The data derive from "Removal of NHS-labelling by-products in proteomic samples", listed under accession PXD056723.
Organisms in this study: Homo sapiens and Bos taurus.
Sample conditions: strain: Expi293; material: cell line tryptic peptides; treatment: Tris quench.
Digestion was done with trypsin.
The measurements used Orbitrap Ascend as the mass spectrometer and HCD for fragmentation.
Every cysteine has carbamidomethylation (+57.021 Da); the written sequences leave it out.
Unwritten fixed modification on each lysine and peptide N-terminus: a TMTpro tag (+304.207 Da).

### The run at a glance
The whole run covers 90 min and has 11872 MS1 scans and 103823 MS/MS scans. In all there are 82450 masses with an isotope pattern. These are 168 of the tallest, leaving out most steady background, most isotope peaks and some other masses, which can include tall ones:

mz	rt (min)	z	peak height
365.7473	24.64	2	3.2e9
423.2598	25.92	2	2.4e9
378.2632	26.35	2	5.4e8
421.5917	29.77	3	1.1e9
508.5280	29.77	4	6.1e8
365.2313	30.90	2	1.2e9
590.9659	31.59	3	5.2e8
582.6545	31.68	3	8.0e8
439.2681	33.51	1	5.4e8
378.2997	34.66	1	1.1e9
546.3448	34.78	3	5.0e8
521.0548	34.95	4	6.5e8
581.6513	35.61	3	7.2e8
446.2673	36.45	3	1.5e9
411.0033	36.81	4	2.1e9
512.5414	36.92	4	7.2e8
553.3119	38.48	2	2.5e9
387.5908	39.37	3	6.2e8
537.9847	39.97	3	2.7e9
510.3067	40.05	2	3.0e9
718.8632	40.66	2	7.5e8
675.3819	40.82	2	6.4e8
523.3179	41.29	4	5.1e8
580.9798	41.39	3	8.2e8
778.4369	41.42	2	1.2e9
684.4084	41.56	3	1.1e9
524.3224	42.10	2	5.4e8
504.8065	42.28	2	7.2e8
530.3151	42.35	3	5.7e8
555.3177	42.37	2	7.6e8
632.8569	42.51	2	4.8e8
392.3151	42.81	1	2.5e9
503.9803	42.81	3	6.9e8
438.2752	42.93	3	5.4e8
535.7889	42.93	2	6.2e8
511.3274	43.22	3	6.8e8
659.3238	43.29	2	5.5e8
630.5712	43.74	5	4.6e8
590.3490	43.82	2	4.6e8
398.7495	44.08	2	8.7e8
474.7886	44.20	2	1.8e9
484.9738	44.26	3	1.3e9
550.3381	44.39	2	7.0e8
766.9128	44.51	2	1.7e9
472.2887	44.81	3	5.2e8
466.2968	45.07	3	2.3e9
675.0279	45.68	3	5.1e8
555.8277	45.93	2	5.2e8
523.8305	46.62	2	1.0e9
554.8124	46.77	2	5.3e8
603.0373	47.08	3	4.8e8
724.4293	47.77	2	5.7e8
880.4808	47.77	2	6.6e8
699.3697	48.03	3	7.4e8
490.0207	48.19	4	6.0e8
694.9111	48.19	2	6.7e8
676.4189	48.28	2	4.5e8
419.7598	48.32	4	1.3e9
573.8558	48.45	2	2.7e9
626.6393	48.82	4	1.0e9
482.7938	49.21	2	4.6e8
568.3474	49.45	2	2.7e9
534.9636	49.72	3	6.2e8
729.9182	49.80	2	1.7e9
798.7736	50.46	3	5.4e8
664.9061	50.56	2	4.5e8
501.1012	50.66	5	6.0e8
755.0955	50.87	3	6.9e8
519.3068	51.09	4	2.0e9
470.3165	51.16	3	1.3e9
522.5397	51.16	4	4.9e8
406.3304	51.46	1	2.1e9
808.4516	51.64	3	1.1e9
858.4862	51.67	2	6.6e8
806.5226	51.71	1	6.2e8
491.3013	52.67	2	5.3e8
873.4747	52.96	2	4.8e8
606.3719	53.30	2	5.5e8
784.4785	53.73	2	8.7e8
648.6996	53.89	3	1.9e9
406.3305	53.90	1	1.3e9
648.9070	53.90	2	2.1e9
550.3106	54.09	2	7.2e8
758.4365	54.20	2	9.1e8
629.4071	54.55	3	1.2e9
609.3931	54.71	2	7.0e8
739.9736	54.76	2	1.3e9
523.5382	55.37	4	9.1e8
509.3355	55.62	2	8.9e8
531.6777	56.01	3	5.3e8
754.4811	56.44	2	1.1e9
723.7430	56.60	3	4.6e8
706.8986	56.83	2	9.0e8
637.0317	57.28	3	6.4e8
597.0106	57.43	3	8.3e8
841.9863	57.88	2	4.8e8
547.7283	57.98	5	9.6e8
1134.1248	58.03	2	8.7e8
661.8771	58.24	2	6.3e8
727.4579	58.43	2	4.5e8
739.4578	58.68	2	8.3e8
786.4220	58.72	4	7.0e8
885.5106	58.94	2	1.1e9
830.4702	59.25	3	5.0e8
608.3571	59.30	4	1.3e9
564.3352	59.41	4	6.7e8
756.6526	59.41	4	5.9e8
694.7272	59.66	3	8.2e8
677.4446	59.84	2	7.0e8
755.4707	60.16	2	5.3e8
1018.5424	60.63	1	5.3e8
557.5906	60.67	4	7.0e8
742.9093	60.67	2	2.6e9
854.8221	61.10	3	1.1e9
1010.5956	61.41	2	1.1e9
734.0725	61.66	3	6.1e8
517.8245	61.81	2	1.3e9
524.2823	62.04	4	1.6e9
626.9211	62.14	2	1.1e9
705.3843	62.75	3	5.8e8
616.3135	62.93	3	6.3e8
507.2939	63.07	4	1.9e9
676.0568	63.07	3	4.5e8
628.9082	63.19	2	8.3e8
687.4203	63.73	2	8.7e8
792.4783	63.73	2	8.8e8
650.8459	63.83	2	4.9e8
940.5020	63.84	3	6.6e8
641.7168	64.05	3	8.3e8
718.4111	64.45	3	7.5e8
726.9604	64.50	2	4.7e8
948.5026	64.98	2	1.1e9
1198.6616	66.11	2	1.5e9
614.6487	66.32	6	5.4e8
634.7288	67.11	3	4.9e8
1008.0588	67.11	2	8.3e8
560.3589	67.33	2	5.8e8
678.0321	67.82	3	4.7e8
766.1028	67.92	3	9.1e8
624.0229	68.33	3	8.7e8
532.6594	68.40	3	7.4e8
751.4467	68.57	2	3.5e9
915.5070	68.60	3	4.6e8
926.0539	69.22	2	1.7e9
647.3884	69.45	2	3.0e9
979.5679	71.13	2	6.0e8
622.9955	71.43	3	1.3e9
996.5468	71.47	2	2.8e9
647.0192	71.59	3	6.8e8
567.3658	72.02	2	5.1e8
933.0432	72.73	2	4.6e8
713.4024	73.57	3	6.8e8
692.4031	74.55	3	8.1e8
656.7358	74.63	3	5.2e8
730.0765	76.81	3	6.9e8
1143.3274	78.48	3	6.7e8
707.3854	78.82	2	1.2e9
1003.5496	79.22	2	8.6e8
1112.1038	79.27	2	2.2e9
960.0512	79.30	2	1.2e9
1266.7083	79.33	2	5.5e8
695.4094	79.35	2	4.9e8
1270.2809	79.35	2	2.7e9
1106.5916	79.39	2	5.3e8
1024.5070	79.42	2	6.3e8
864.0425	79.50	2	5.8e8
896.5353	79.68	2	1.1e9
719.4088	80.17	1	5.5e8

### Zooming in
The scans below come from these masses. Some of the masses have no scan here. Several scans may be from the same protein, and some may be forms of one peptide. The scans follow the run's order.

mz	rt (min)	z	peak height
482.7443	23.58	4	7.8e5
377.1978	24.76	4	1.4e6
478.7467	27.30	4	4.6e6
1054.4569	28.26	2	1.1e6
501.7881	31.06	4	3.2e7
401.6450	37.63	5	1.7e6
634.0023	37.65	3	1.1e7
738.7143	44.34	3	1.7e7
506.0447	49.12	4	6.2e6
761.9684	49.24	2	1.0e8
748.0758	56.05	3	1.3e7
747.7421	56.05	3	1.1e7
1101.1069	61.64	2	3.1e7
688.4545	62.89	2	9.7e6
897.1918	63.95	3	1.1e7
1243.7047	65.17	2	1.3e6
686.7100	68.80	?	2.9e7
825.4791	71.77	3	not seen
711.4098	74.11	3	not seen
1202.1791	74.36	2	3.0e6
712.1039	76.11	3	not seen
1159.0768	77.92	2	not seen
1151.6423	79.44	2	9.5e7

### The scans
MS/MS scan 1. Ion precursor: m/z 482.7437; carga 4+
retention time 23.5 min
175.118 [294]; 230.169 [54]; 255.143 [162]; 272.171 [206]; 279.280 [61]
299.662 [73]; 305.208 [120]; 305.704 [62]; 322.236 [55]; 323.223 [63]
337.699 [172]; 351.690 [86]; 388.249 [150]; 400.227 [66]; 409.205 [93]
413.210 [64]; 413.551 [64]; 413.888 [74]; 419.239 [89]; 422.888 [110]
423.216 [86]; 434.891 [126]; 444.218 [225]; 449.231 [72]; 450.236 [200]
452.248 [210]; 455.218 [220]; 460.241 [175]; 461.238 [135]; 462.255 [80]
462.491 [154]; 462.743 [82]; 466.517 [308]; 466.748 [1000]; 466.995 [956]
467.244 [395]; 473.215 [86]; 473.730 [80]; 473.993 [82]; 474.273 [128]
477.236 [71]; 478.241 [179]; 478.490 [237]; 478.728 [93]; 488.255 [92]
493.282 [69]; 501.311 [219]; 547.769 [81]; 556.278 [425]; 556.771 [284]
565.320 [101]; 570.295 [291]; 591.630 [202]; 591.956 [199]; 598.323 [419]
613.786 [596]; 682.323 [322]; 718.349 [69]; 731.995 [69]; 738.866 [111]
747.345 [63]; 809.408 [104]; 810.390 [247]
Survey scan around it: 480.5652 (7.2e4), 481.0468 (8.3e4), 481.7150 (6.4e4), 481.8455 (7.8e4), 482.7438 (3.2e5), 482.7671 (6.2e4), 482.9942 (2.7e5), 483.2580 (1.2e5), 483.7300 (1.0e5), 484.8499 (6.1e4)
Peaks accounted for: 175.118 y1+, 255.143 y2-NH3+, 272.171 y2+, 299.662 y5++, 400.227 y3+, 409.205 b4++, 444.218 b8+++, 452.248 b1+, 455.218 y11+++, 466.748 precursor-CH4SO++++, 466.995 precursor-CH4SO++++ isotope, 467.244 precursor-CH4SO++++ 2nd isotope, 478.241 precursor-H2O++++, 478.490 precursor-NH3++++, 547.769 y9-NH3++, 556.278 y9++, 598.323 y5+, 613.786 y10++, 682.323 y11++, 738.866 y12++
Assignment: M[Oxidation]LHDNRNEPTQPR
How sure: 0.99

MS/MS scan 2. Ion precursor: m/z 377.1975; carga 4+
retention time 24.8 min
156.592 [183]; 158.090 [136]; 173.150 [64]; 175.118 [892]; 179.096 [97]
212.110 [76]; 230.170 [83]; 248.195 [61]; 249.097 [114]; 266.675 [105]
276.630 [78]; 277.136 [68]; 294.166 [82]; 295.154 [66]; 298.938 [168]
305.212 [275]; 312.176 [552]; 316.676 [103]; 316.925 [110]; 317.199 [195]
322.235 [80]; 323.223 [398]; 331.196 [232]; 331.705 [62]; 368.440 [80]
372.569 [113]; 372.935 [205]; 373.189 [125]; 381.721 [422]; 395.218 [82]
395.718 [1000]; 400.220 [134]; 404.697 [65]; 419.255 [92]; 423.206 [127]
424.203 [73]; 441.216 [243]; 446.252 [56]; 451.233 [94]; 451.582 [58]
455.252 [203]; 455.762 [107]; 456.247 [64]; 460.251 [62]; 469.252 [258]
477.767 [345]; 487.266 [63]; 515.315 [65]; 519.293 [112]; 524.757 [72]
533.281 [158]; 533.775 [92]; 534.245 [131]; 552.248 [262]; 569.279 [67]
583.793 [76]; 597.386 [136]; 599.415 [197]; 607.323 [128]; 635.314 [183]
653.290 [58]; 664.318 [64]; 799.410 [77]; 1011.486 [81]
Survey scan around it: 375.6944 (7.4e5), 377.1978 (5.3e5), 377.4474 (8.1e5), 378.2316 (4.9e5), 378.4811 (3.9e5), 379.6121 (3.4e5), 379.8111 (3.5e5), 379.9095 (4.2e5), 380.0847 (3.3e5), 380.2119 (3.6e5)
Peaks accounted for: 156.592 y2++, 158.090 y1-NH3+, 175.118 y1+, 212.110 y3-H2O++, 266.675 b2++, 276.630 y4-NH3++, 294.166 y2-H2O+, 295.154 y2-NH3+, 305.212 tag ion, 312.176 y2+, 331.196 b3++, 372.935 precursor-NH3++++, 373.189 precursor-NH3++++ isotope, 395.718 b4++, 423.206 y3-H2O+, 441.216 y3+, 460.251 b5-H2O++, 469.252 b5++, 515.315 b2-NH3+, 524.757 b6-NH3++, 533.281 b6++, 552.248 y4-NH3+, 569.279 y4+
Assignment: AREEFQEHR
How sure: 0.99

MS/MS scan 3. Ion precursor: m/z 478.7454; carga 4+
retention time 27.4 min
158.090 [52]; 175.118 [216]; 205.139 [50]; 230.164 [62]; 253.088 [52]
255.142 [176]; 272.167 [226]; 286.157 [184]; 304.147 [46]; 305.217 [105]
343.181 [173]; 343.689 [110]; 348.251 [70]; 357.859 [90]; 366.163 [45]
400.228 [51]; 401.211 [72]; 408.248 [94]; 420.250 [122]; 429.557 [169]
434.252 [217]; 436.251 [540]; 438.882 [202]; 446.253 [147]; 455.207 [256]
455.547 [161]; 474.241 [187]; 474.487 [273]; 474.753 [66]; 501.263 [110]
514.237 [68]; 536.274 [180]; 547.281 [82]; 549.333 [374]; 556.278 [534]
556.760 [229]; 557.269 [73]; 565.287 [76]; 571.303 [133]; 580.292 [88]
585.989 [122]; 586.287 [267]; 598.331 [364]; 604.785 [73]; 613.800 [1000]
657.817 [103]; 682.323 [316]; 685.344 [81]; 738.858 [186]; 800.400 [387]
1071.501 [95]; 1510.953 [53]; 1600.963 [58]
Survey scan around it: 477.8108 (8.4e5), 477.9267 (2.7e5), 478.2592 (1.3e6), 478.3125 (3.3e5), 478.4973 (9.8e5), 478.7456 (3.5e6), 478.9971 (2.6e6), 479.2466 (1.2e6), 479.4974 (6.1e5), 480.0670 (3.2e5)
Compared with scan 1, this peptide measures about 15.99 Da lighter. Shared peaks include that scan's y1+, y2+, y3+, y5+, y9++, y10++, y11++ and y12++. Moved by the same mass, divided by the ion's charge: that scan's b1+ to 436.251, b4++ to 401.211, b8+++ to 438.882.
Peaks accounted for: 158.090 y1-NH3+, 175.118 y1+, 255.142 y2-NH3+, 272.167 y2+, 357.859 b6+++, 400.228 y3+, 401.211 b4++, 436.251 b1+, 438.882 b8+++, 474.241 precursor-H2O++++, 474.487 precursor-NH3++++, 536.274 b6++, 547.281 y9-H2O++, 549.333 b2+, 556.278 y9++, 598.331 y5+, 604.785 y10-H2O++, 613.800 y10++, 657.817 b8++, 682.323 y11++, 738.858 y12++
Assignment: MLHDNRNEPTQPR
How sure: 0.99

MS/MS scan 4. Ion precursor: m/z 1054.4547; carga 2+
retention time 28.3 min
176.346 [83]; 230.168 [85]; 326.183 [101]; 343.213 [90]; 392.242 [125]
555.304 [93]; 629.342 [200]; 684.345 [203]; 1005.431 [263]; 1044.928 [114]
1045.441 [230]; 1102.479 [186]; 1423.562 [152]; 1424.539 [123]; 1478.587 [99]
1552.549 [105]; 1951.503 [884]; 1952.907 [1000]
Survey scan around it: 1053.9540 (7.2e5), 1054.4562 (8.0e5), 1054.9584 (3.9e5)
Peaks accounted for: 326.183 y3-NH3+, 392.242 b1+, 555.304 b2+, 684.345 b3+, 1005.431 y10+, 1045.441 precursor-NH3++, 1102.479 b7+, 1423.562 y14+, 1478.587 b10+
Assignment: SYESSEDCSEAAGSPAR at M+1
How sure: 0.90

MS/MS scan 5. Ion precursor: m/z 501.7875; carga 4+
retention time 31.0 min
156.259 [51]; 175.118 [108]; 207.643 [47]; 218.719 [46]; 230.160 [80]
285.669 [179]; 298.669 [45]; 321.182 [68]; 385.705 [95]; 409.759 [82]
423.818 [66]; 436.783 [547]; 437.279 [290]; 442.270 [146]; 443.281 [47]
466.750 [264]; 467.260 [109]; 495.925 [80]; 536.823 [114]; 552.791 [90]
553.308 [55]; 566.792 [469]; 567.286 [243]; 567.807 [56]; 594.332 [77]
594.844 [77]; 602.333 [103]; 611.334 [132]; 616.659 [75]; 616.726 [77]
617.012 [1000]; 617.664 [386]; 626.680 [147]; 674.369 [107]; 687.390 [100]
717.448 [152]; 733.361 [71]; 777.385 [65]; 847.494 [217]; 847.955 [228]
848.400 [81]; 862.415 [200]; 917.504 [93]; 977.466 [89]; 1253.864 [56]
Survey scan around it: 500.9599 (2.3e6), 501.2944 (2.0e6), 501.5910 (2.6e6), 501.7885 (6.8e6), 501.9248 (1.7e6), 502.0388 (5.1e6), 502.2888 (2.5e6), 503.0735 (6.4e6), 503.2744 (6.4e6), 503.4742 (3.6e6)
Peaks accounted for: 175.118 y1+, 436.783 y5++, 466.750 b5++, 536.823 y7++, 566.792 b7++, 594.332 y8++
Assignment: RNEIDAEPPAKR
How sure: 0.90

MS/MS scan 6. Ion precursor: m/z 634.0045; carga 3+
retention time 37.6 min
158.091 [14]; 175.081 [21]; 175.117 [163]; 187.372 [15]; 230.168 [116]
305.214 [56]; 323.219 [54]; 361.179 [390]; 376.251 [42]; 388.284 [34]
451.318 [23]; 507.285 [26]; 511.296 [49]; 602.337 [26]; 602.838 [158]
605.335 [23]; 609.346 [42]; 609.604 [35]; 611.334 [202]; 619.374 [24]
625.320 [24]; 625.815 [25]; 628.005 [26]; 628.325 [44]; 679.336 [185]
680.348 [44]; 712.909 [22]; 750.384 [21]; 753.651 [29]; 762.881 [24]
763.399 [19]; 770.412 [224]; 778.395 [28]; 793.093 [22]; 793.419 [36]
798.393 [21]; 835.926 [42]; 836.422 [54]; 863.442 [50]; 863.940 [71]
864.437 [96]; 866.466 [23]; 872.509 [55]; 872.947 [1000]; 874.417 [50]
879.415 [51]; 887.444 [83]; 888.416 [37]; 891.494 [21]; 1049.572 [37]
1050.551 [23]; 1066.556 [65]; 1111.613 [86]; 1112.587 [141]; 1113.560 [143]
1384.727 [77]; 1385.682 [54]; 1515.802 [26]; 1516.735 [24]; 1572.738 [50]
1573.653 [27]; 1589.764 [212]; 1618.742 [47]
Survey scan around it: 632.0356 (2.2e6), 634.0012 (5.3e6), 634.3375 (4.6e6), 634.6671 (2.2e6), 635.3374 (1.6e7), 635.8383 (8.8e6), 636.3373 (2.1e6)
Peaks accounted for: 158.091 y1-NH3+, 175.117 y1+, 305.214 tag ion, 361.179 y3+, 376.251 b1+, 507.285 b2+, 511.296 y6++, 602.337 y8-H2O++, 611.334 y8++, 628.005 precursor-H2O+++, 628.325 precursor-NH3+++, 679.336 b4+, 712.909 b8++, 750.384 b5+, 762.881 y11++, 770.412 b9++, 863.442 b11++, 863.940 b11++ isotope, 864.437 b11++ 2nd isotope, 879.415 b6+, 891.494 y5-NH3+
Assignment: AMGDAEIKDGER
How sure: 0.99

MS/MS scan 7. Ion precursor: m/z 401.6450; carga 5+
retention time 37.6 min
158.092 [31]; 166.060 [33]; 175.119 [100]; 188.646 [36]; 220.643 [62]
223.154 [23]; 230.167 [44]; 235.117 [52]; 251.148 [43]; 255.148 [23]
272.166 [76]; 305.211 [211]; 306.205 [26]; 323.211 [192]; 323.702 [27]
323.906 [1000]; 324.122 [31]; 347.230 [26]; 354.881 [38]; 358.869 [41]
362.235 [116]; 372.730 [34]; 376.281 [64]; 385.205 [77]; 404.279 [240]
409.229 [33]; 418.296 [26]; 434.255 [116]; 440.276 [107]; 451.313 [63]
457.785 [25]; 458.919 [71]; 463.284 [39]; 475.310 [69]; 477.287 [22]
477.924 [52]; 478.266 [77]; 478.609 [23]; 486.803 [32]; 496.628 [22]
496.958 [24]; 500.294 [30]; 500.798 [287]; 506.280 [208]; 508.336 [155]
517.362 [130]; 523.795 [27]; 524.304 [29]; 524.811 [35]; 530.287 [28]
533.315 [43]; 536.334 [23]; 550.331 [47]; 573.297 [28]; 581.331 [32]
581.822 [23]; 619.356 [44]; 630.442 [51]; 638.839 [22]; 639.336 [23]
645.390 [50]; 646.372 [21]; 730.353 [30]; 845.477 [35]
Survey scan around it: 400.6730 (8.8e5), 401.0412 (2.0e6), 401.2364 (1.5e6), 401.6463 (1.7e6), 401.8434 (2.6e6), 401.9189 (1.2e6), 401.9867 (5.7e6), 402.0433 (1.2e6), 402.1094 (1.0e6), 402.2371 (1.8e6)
Peaks accounted for: 305.211 tag ion, 372.730 y4++, 376.281 a1+, 404.279 b1+, 451.313 y1+, 457.785 y6++, 458.919 y10+++, 477.287 b6++, 508.336 y2+, 517.362 b2+, 581.331 b8++, 581.822 y8-H2O++, 619.356 y9++, 630.442 b3+, 645.390 y3+
Assignment: VILHGEHAVVHGK
How sure: 0.99

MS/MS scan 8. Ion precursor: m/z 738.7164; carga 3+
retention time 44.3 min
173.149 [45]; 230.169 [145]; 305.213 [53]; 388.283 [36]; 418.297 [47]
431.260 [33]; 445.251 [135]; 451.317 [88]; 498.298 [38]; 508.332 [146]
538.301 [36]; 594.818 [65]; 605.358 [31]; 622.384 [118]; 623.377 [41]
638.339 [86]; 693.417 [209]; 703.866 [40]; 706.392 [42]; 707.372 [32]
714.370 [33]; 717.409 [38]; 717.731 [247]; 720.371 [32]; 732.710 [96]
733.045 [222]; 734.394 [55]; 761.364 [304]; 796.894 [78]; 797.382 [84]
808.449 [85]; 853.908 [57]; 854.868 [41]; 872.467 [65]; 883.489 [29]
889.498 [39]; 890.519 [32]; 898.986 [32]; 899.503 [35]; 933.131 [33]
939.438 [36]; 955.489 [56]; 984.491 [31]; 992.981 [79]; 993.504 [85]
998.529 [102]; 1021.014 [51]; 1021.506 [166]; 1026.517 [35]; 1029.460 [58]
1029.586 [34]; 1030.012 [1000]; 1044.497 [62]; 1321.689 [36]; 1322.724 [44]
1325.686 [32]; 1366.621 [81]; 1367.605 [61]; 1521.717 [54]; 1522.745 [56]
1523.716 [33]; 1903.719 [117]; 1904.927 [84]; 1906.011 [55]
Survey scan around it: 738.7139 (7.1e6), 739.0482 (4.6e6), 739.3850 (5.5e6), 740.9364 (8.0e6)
Peaks accounted for: 305.213 tag ion, 418.297 b1+, 445.251 b5++, 451.317 y1+, 508.332 y2+, 594.818 b8++, 605.358 y3-NH3+, 622.384 y3+, 638.339 b9++, 693.417 y4+, 703.866 b10++, 732.710 precursor-H2O+++, 733.045 precursor-NH3+++, 761.364 b11++, 796.894 b12++, 808.449 y5+, 853.908 b13++, 872.467 b5-NH3+, 889.498 b5+, 1026.517 y7+, 1521.717 b11+
Assignment: LGREEPAMSMDANGK
How sure: 0.99

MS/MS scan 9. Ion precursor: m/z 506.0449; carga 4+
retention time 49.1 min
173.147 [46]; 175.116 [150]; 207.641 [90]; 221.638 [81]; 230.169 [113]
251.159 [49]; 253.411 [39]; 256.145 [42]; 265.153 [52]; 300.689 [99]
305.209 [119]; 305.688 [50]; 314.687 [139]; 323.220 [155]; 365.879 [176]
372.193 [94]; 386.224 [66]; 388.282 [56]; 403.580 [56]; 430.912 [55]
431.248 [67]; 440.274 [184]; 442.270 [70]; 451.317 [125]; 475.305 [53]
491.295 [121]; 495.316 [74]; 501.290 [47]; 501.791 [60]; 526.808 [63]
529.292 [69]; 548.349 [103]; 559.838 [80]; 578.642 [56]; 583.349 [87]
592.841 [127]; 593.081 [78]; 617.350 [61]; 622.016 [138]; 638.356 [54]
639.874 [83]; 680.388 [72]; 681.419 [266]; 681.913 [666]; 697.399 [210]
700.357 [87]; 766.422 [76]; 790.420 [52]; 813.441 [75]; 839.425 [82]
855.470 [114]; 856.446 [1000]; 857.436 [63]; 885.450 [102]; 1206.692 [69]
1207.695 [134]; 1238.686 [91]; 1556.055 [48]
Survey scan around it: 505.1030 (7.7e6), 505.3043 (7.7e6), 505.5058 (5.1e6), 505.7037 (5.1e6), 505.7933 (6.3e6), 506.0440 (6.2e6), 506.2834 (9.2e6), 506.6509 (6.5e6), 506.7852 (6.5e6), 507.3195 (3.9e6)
Peaks accounted for: 221.638 b1++, 256.145 b2-H2O++, 265.153 b2++, 305.209 tag ion, 314.687 b3++, 442.270 b1+, 451.317 y1+, 501.791 precursor-NH3++++, 526.808 y7++, 529.292 b2+, 583.349 y8++, 697.399 y10++
Assignment: HSVDLIGRPFGSK
How sure: 0.90

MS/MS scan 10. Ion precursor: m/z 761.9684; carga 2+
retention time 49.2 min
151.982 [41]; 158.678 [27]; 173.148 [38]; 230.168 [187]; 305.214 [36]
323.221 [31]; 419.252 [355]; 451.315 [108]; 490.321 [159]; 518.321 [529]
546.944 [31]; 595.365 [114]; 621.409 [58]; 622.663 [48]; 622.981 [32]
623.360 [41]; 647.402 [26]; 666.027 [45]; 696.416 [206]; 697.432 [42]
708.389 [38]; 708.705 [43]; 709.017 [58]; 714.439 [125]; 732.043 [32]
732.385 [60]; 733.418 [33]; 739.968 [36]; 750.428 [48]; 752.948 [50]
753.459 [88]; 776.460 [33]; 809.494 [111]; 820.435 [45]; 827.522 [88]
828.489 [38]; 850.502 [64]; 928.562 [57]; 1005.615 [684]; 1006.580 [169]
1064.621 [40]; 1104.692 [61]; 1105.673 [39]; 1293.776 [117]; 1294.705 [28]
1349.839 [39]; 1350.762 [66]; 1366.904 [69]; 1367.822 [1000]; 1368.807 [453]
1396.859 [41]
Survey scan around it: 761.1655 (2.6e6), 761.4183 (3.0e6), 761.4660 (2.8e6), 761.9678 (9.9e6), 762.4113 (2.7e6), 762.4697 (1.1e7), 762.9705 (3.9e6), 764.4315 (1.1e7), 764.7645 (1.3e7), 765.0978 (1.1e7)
Peaks accounted for: 419.252 b1+, 451.315 y1+, 490.321 a2+, 518.321 b2+, 595.365 y3+, 696.416 y4+, 714.439 b4+, 753.459 precursor-NH3++, 809.494 y5+, 827.522 b5+, 928.562 b6+, 1005.615 y7+, 1104.692 y8+
Assignment: NVPVITGSK
How sure: 0.99

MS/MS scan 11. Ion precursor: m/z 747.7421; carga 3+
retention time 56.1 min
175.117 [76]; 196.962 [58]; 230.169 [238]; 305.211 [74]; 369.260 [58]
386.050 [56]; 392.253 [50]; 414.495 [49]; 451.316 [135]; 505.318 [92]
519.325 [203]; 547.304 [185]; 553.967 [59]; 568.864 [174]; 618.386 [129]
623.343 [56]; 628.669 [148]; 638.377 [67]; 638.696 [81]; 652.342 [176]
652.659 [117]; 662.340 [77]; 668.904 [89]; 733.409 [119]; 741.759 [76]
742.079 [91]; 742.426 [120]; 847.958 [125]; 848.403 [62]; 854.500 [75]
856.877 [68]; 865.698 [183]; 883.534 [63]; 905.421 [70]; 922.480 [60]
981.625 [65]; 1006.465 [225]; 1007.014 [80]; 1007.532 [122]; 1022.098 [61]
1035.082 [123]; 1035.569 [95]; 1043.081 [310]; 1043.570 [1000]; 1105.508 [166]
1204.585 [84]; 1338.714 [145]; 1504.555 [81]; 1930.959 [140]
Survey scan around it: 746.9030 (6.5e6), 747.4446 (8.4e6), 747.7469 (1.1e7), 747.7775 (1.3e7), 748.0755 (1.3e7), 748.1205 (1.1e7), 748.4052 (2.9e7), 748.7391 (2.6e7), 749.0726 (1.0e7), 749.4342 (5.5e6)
Peaks accounted for: 175.117 y1+, 369.260 b1++, 519.325 b3++, 547.304 y4+, 568.864 b4++, 618.386 b5++, 662.340 y5+, 668.904 b6++, 741.759 precursor-H2O+++, 742.079 precursor-NH3+++, 847.958 b10++, 848.403 y7+, 905.421 y8+, 1006.465 y9+, 1204.585 y11+
Assignment: KNWVVTGADDMQIR
How sure: 0.99

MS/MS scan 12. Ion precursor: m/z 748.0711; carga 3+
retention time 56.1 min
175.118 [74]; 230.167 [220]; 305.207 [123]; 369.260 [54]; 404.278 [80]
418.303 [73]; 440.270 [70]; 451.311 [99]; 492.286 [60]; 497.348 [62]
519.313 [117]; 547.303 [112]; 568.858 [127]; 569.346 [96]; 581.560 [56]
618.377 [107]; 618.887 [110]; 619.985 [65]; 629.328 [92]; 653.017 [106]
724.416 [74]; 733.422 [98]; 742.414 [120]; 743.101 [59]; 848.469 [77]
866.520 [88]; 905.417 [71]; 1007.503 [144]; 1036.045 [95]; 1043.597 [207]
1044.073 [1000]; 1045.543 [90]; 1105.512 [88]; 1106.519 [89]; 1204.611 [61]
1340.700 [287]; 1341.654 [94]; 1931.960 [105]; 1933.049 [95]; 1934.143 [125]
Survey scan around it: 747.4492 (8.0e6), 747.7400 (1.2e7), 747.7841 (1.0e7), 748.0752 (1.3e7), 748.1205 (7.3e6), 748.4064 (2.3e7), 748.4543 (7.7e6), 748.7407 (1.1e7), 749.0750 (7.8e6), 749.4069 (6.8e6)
Peaks accounted for: 175.118 y1+, 369.260 b1++, 547.303 y4+, 569.346 b4++, 618.887 b5++, 733.422 b8++, 742.414 precursor-NH3+++, 848.469 b10++, 905.417 y8+, 1105.512 y10+, 1106.519 y10+ isotope, 1204.611 y11+
Assignment: KN[Deamidated]WVVTGADDMQIR
How sure: 0.45
Close rivals: KNWVVTGADDMQIR at M+1 (0.20); other (0.35)
Deamidation and a 13C precursor both add about 1 Da.

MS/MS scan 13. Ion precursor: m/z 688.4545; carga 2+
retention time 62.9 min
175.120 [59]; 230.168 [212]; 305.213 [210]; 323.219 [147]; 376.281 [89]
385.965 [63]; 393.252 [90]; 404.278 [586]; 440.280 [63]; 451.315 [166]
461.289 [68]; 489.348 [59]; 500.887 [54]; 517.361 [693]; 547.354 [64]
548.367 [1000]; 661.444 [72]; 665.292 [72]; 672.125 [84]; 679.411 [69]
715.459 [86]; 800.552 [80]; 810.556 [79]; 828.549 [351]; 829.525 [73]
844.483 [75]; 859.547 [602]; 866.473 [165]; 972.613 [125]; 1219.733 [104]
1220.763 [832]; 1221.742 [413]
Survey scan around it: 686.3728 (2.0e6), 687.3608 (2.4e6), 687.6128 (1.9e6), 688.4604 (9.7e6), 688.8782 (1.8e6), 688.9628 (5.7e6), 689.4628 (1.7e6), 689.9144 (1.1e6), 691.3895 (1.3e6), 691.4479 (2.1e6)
Peaks accounted for: 305.213 tag ion, 376.281 a1+, 404.278 b1+, 451.315 y1+, 517.361 b2+, 548.367 y2+, 661.444 y3+, 715.459 b4+, 800.552 a5+, 828.549 b5+, 859.547 y5+
Assignment: VLPTIPK
How sure: 0.98

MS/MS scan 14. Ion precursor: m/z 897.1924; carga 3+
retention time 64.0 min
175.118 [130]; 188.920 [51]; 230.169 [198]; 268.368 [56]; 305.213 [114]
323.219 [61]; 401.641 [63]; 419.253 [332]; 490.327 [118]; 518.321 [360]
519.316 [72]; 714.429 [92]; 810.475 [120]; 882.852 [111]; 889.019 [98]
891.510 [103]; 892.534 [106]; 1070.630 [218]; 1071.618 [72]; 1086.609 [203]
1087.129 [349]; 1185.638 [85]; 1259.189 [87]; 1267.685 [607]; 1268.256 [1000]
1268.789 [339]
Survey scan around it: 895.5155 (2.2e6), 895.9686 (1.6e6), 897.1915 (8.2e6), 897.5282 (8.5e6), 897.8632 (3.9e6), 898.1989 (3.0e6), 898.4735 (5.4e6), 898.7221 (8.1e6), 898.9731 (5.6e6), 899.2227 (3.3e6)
Peaks accounted for: 175.118 y1+, 305.213 tag ion, 419.253 b1+, 490.327 a2+, 518.321 b2+, 810.475 b10++, 891.510 precursor-NH3+++, 1070.630 y9+, 1185.638 y10+
Assignment: NVPVITGSKDLQNVNITLR
How sure: 0.90

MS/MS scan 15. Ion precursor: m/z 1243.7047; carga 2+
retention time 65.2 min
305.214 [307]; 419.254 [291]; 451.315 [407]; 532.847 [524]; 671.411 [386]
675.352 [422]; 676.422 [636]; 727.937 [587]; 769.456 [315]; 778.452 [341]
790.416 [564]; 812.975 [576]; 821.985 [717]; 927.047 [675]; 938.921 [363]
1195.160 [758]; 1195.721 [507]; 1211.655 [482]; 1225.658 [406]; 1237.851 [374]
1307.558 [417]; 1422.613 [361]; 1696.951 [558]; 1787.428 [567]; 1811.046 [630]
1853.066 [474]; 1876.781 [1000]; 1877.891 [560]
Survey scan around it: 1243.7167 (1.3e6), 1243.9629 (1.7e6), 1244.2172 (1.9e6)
Peaks accounted for: no ion series assigned
Assignment: no confident match

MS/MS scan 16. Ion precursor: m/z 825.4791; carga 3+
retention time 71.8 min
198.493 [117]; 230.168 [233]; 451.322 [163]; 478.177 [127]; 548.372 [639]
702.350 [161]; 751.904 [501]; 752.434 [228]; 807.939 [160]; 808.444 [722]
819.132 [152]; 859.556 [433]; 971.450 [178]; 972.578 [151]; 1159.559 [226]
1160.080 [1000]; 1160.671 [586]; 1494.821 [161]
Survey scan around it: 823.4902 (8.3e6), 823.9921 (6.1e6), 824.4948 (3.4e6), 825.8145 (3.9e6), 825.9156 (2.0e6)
Compared with scan 13, the neutral mass is about 1098.52 Da heavier. Shared peaks include that scan's y1+, y2+ and y5+.
Peaks accounted for: 451.322 y1+, 548.372 y2+, 751.904 b8++, 808.444 b9++, 859.556 y5+, 971.450 b6+
Assignment: DFSMADKVLPTIPK
How sure: 0.90

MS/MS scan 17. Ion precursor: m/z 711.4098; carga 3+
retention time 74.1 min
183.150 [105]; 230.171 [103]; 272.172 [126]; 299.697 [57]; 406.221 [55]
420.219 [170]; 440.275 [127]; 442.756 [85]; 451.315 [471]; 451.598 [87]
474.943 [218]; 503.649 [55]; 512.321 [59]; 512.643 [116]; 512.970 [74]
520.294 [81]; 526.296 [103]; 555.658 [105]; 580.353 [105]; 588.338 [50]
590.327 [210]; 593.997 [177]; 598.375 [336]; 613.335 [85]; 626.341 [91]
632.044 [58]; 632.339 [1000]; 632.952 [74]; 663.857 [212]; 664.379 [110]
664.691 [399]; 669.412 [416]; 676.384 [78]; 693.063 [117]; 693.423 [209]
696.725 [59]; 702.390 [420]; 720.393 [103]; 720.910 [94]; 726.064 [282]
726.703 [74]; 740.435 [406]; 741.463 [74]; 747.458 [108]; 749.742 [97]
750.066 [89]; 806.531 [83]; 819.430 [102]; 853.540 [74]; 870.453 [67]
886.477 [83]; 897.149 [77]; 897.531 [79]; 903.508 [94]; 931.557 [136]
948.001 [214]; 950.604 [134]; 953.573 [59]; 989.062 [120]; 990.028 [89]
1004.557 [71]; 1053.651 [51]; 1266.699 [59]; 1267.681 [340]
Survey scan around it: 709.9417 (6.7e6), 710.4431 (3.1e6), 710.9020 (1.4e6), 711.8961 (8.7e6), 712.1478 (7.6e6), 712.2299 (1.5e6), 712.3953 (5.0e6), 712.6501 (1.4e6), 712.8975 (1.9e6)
Peaks accounted for: 420.219 b5++, 451.315 y1+, 526.296 b7++, 580.353 y2+, 590.327 b8++, 613.335 b3+, 663.857 b9++, 720.393 b10++, 806.531 y4+
Assignment: NGHPEIVQFLLEK
How sure: 0.99

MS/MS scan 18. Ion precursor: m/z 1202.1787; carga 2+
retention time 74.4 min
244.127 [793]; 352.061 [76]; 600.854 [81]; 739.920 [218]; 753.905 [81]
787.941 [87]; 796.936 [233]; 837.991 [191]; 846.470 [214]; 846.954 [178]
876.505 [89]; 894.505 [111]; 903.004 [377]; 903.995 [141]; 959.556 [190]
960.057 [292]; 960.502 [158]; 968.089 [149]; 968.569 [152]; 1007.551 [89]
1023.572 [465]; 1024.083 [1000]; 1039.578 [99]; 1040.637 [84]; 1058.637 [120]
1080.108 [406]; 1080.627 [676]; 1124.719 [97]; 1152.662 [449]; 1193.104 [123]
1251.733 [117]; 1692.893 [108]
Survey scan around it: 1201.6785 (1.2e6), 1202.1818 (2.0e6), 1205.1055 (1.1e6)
Peaks accounted for: 244.127 y2+, 787.941 b12-H2O++, 796.936 b12++, 846.470 b13++, 876.505 b5+, 894.505 b14-NH3++, 903.004 b14++, 959.556 b15++, 960.057 b15++ isotope, 1023.572 b16++, 1024.083 b16++ isotope, 1039.578 b6+, 1080.108 b17++, 1152.662 b7+
Assignment: SRNITYLPAGQSVLLQLPQ at M+1
How sure: 0.99

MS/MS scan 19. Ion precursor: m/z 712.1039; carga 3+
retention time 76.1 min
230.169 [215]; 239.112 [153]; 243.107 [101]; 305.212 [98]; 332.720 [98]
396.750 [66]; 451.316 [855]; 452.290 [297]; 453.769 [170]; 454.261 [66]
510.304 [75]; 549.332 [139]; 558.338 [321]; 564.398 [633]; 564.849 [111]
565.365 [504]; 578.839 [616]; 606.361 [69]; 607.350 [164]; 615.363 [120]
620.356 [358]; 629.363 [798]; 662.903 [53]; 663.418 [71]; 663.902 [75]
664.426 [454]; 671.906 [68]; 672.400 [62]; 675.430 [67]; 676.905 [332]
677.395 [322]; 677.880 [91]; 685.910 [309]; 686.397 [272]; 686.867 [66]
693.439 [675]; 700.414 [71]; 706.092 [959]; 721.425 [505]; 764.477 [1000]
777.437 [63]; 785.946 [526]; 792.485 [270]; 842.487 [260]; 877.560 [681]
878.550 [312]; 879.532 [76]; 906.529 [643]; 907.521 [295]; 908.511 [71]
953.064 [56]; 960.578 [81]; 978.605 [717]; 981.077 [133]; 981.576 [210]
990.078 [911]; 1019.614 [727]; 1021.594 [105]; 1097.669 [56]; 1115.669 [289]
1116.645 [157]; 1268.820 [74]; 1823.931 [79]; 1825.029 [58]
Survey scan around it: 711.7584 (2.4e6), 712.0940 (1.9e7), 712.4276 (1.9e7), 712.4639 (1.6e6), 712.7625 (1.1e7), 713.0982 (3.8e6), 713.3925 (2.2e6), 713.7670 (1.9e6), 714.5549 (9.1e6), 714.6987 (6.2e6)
Peaks accounted for: 239.112 internal HT, 243.107 internal QN, 305.212 tag ion, 451.316 y1+, 549.332 y7-H2O++, 558.338 y7++, 564.398 y2+, 565.365 b2+, 578.839 b7++, 606.361 y8-NH3++, 620.356 b8-H2O++, 629.363 b8++, 662.903 y9-H2O++, 664.426 b3+, 671.906 y9++, 675.430 y3-H2O+, 676.905 b9-H2O++, 677.395 b9-NH3++, 685.910 b9++, 693.439 y3+, 706.092 precursor-H2O+++, 721.425 b10++, 764.477 y4+, 777.437 b11-NH3++, 785.946 b11++, 792.485 b4+, 842.487 b12++, 877.560 y5+, 906.529 b5+, 978.605 y6+, 1019.614 b6+, 1097.669 y7-H2O+, 1115.669 y7+
Assignment: FLVQNIHTLAELK
How sure: 0.90

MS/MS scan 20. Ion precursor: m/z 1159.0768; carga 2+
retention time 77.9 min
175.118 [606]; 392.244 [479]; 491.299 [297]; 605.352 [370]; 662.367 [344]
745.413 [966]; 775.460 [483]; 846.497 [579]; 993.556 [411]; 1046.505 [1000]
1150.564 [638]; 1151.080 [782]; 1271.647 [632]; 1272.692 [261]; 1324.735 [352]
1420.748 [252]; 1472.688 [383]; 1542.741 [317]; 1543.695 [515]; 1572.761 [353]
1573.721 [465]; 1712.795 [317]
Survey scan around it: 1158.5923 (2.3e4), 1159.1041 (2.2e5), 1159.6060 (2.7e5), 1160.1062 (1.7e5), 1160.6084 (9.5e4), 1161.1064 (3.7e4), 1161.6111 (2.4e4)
Peaks accounted for: 175.118 y1+, 392.244 b1+, 605.352 b3+, 662.367 b4+, 745.413 y6+, 775.460 b5+, 846.497 b6+, 993.556 b7+, 1046.505 y8+, 1150.564 precursor-NH3++, 1271.647 b9+, 1542.741 y12+, 1572.761 b11+, 1712.795 y14+
Assignment: SVNGLAFYDWDNTELIR
How sure: 0.99

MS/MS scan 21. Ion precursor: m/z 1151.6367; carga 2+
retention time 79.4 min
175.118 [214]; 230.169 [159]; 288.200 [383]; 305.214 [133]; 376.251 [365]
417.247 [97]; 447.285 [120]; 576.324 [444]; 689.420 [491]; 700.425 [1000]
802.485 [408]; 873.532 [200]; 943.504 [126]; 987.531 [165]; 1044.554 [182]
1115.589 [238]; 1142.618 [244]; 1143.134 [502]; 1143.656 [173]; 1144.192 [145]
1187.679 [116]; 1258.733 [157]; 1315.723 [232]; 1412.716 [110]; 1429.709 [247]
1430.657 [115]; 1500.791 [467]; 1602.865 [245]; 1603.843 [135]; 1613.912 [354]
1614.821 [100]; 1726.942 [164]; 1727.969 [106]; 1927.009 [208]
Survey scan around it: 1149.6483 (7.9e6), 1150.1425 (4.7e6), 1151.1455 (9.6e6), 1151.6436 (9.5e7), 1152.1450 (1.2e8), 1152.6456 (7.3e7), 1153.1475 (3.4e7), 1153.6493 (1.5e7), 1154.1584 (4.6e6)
Peaks accounted for: 175.118 y1+, 288.200 y2+, 305.214 tag ion, 376.251 b1+, 417.247 y3+, 447.285 b2+, 576.324 b3+, 689.420 b4+, 700.425 y6+, 802.485 b5+, 873.532 b6+, 943.504 y9+, 1044.554 y10+, 1115.589 y11+, 1142.618 precursor-H2O++, 1143.134 precursor-NH3++, 1187.679 b9+, 1258.733 b10+, 1315.723 y13+, 1412.716 y14-NH3+, 1500.791 y15+, 1602.865 b14+, 1613.912 y16+, 1726.942 y17+, 1927.009 y19+
Assignment: AAELIANSLATAGDGLIELR
How sure: 0.99

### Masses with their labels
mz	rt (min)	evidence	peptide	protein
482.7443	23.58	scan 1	M[Oxidation]LHDNRNEPTQPR	PDLIM3
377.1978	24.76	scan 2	AREEFQEHR	TRMT61A
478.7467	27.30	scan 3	MLHDNRNEPTQPR	PDLIM3
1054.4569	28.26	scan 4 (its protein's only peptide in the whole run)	SYESSEDCSEAAGSPAR at M+1	ALKBH5 (rests on one peptide)
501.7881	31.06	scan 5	RNEIDAEPPAKR	BRIX1
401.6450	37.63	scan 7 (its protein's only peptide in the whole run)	VILHGEHAVVHGK	MVK (rests on one peptide)
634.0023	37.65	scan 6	AMGDAEIKDGER	COPB2
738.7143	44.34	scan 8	LGREEPAMSMDANGK	COPB2
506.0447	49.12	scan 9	HSVDLIGRPFGSK	TRMT61A
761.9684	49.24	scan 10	NVPVITGSK	PHB1
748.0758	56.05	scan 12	KN[Deamidated]WVVTGADDMQIR (only a guess)	COPB2, if the peptide is right
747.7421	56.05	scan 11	KNWVVTGADDMQIR	COPB2
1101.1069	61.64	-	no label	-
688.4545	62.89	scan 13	VLPTIPK	COPB2 (or a close relative)
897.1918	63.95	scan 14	NVPVITGSKDLQNVNITLR	PHB1
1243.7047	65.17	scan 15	no label	-
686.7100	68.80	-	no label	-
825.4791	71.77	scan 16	DFSMADKVLPTIPK	COPB2
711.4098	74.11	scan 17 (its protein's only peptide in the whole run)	NGHPEIVQFLLEK	NUDT12 (rests on one peptide)
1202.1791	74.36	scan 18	SRNITYLPAGQSVLLQLPQ at M+1	PHB1
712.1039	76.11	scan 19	FLVQNIHTLAELK	BRIX1
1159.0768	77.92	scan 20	SVNGLAFYDWDNTELIR	COPB2
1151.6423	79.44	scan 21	AAELIANSLATAGDGLIELR	PHB1

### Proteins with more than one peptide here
- Scans 2 and 9: 2 peptides of tRNA (adenine(58)-N(1))-methyltransferase catalytic subunit TRMT61A (TRMT61A, Q96FX7). These scans cover residues 45-57 and 144-152 of its 289 residues.
- Scans 5 and 19: 2 peptides of Ribosome biogenesis protein BRX1 homolog (BRIX1, Q8TDN6). These scans cover residues 21-32 and 141-153 of its 353 residues.
- Scans 6, 8, 11, 13, 16 and 20: 6 peptides of Coatomer subunit beta' (COPB2, P35606). These scans cover residues 69-82, 299-313, 329-340, 443-459 and 602-615 of its 906 residues. 1 of the peptides could also come from a close relative. Scan 12 may belong here too.
- Scans 10, 14, 18 and 21: 4 peptides of Prohibitin 1 (PHB1, P35232). These scans cover residues 75-93, 220-239 and 254-272 of its 272 residues.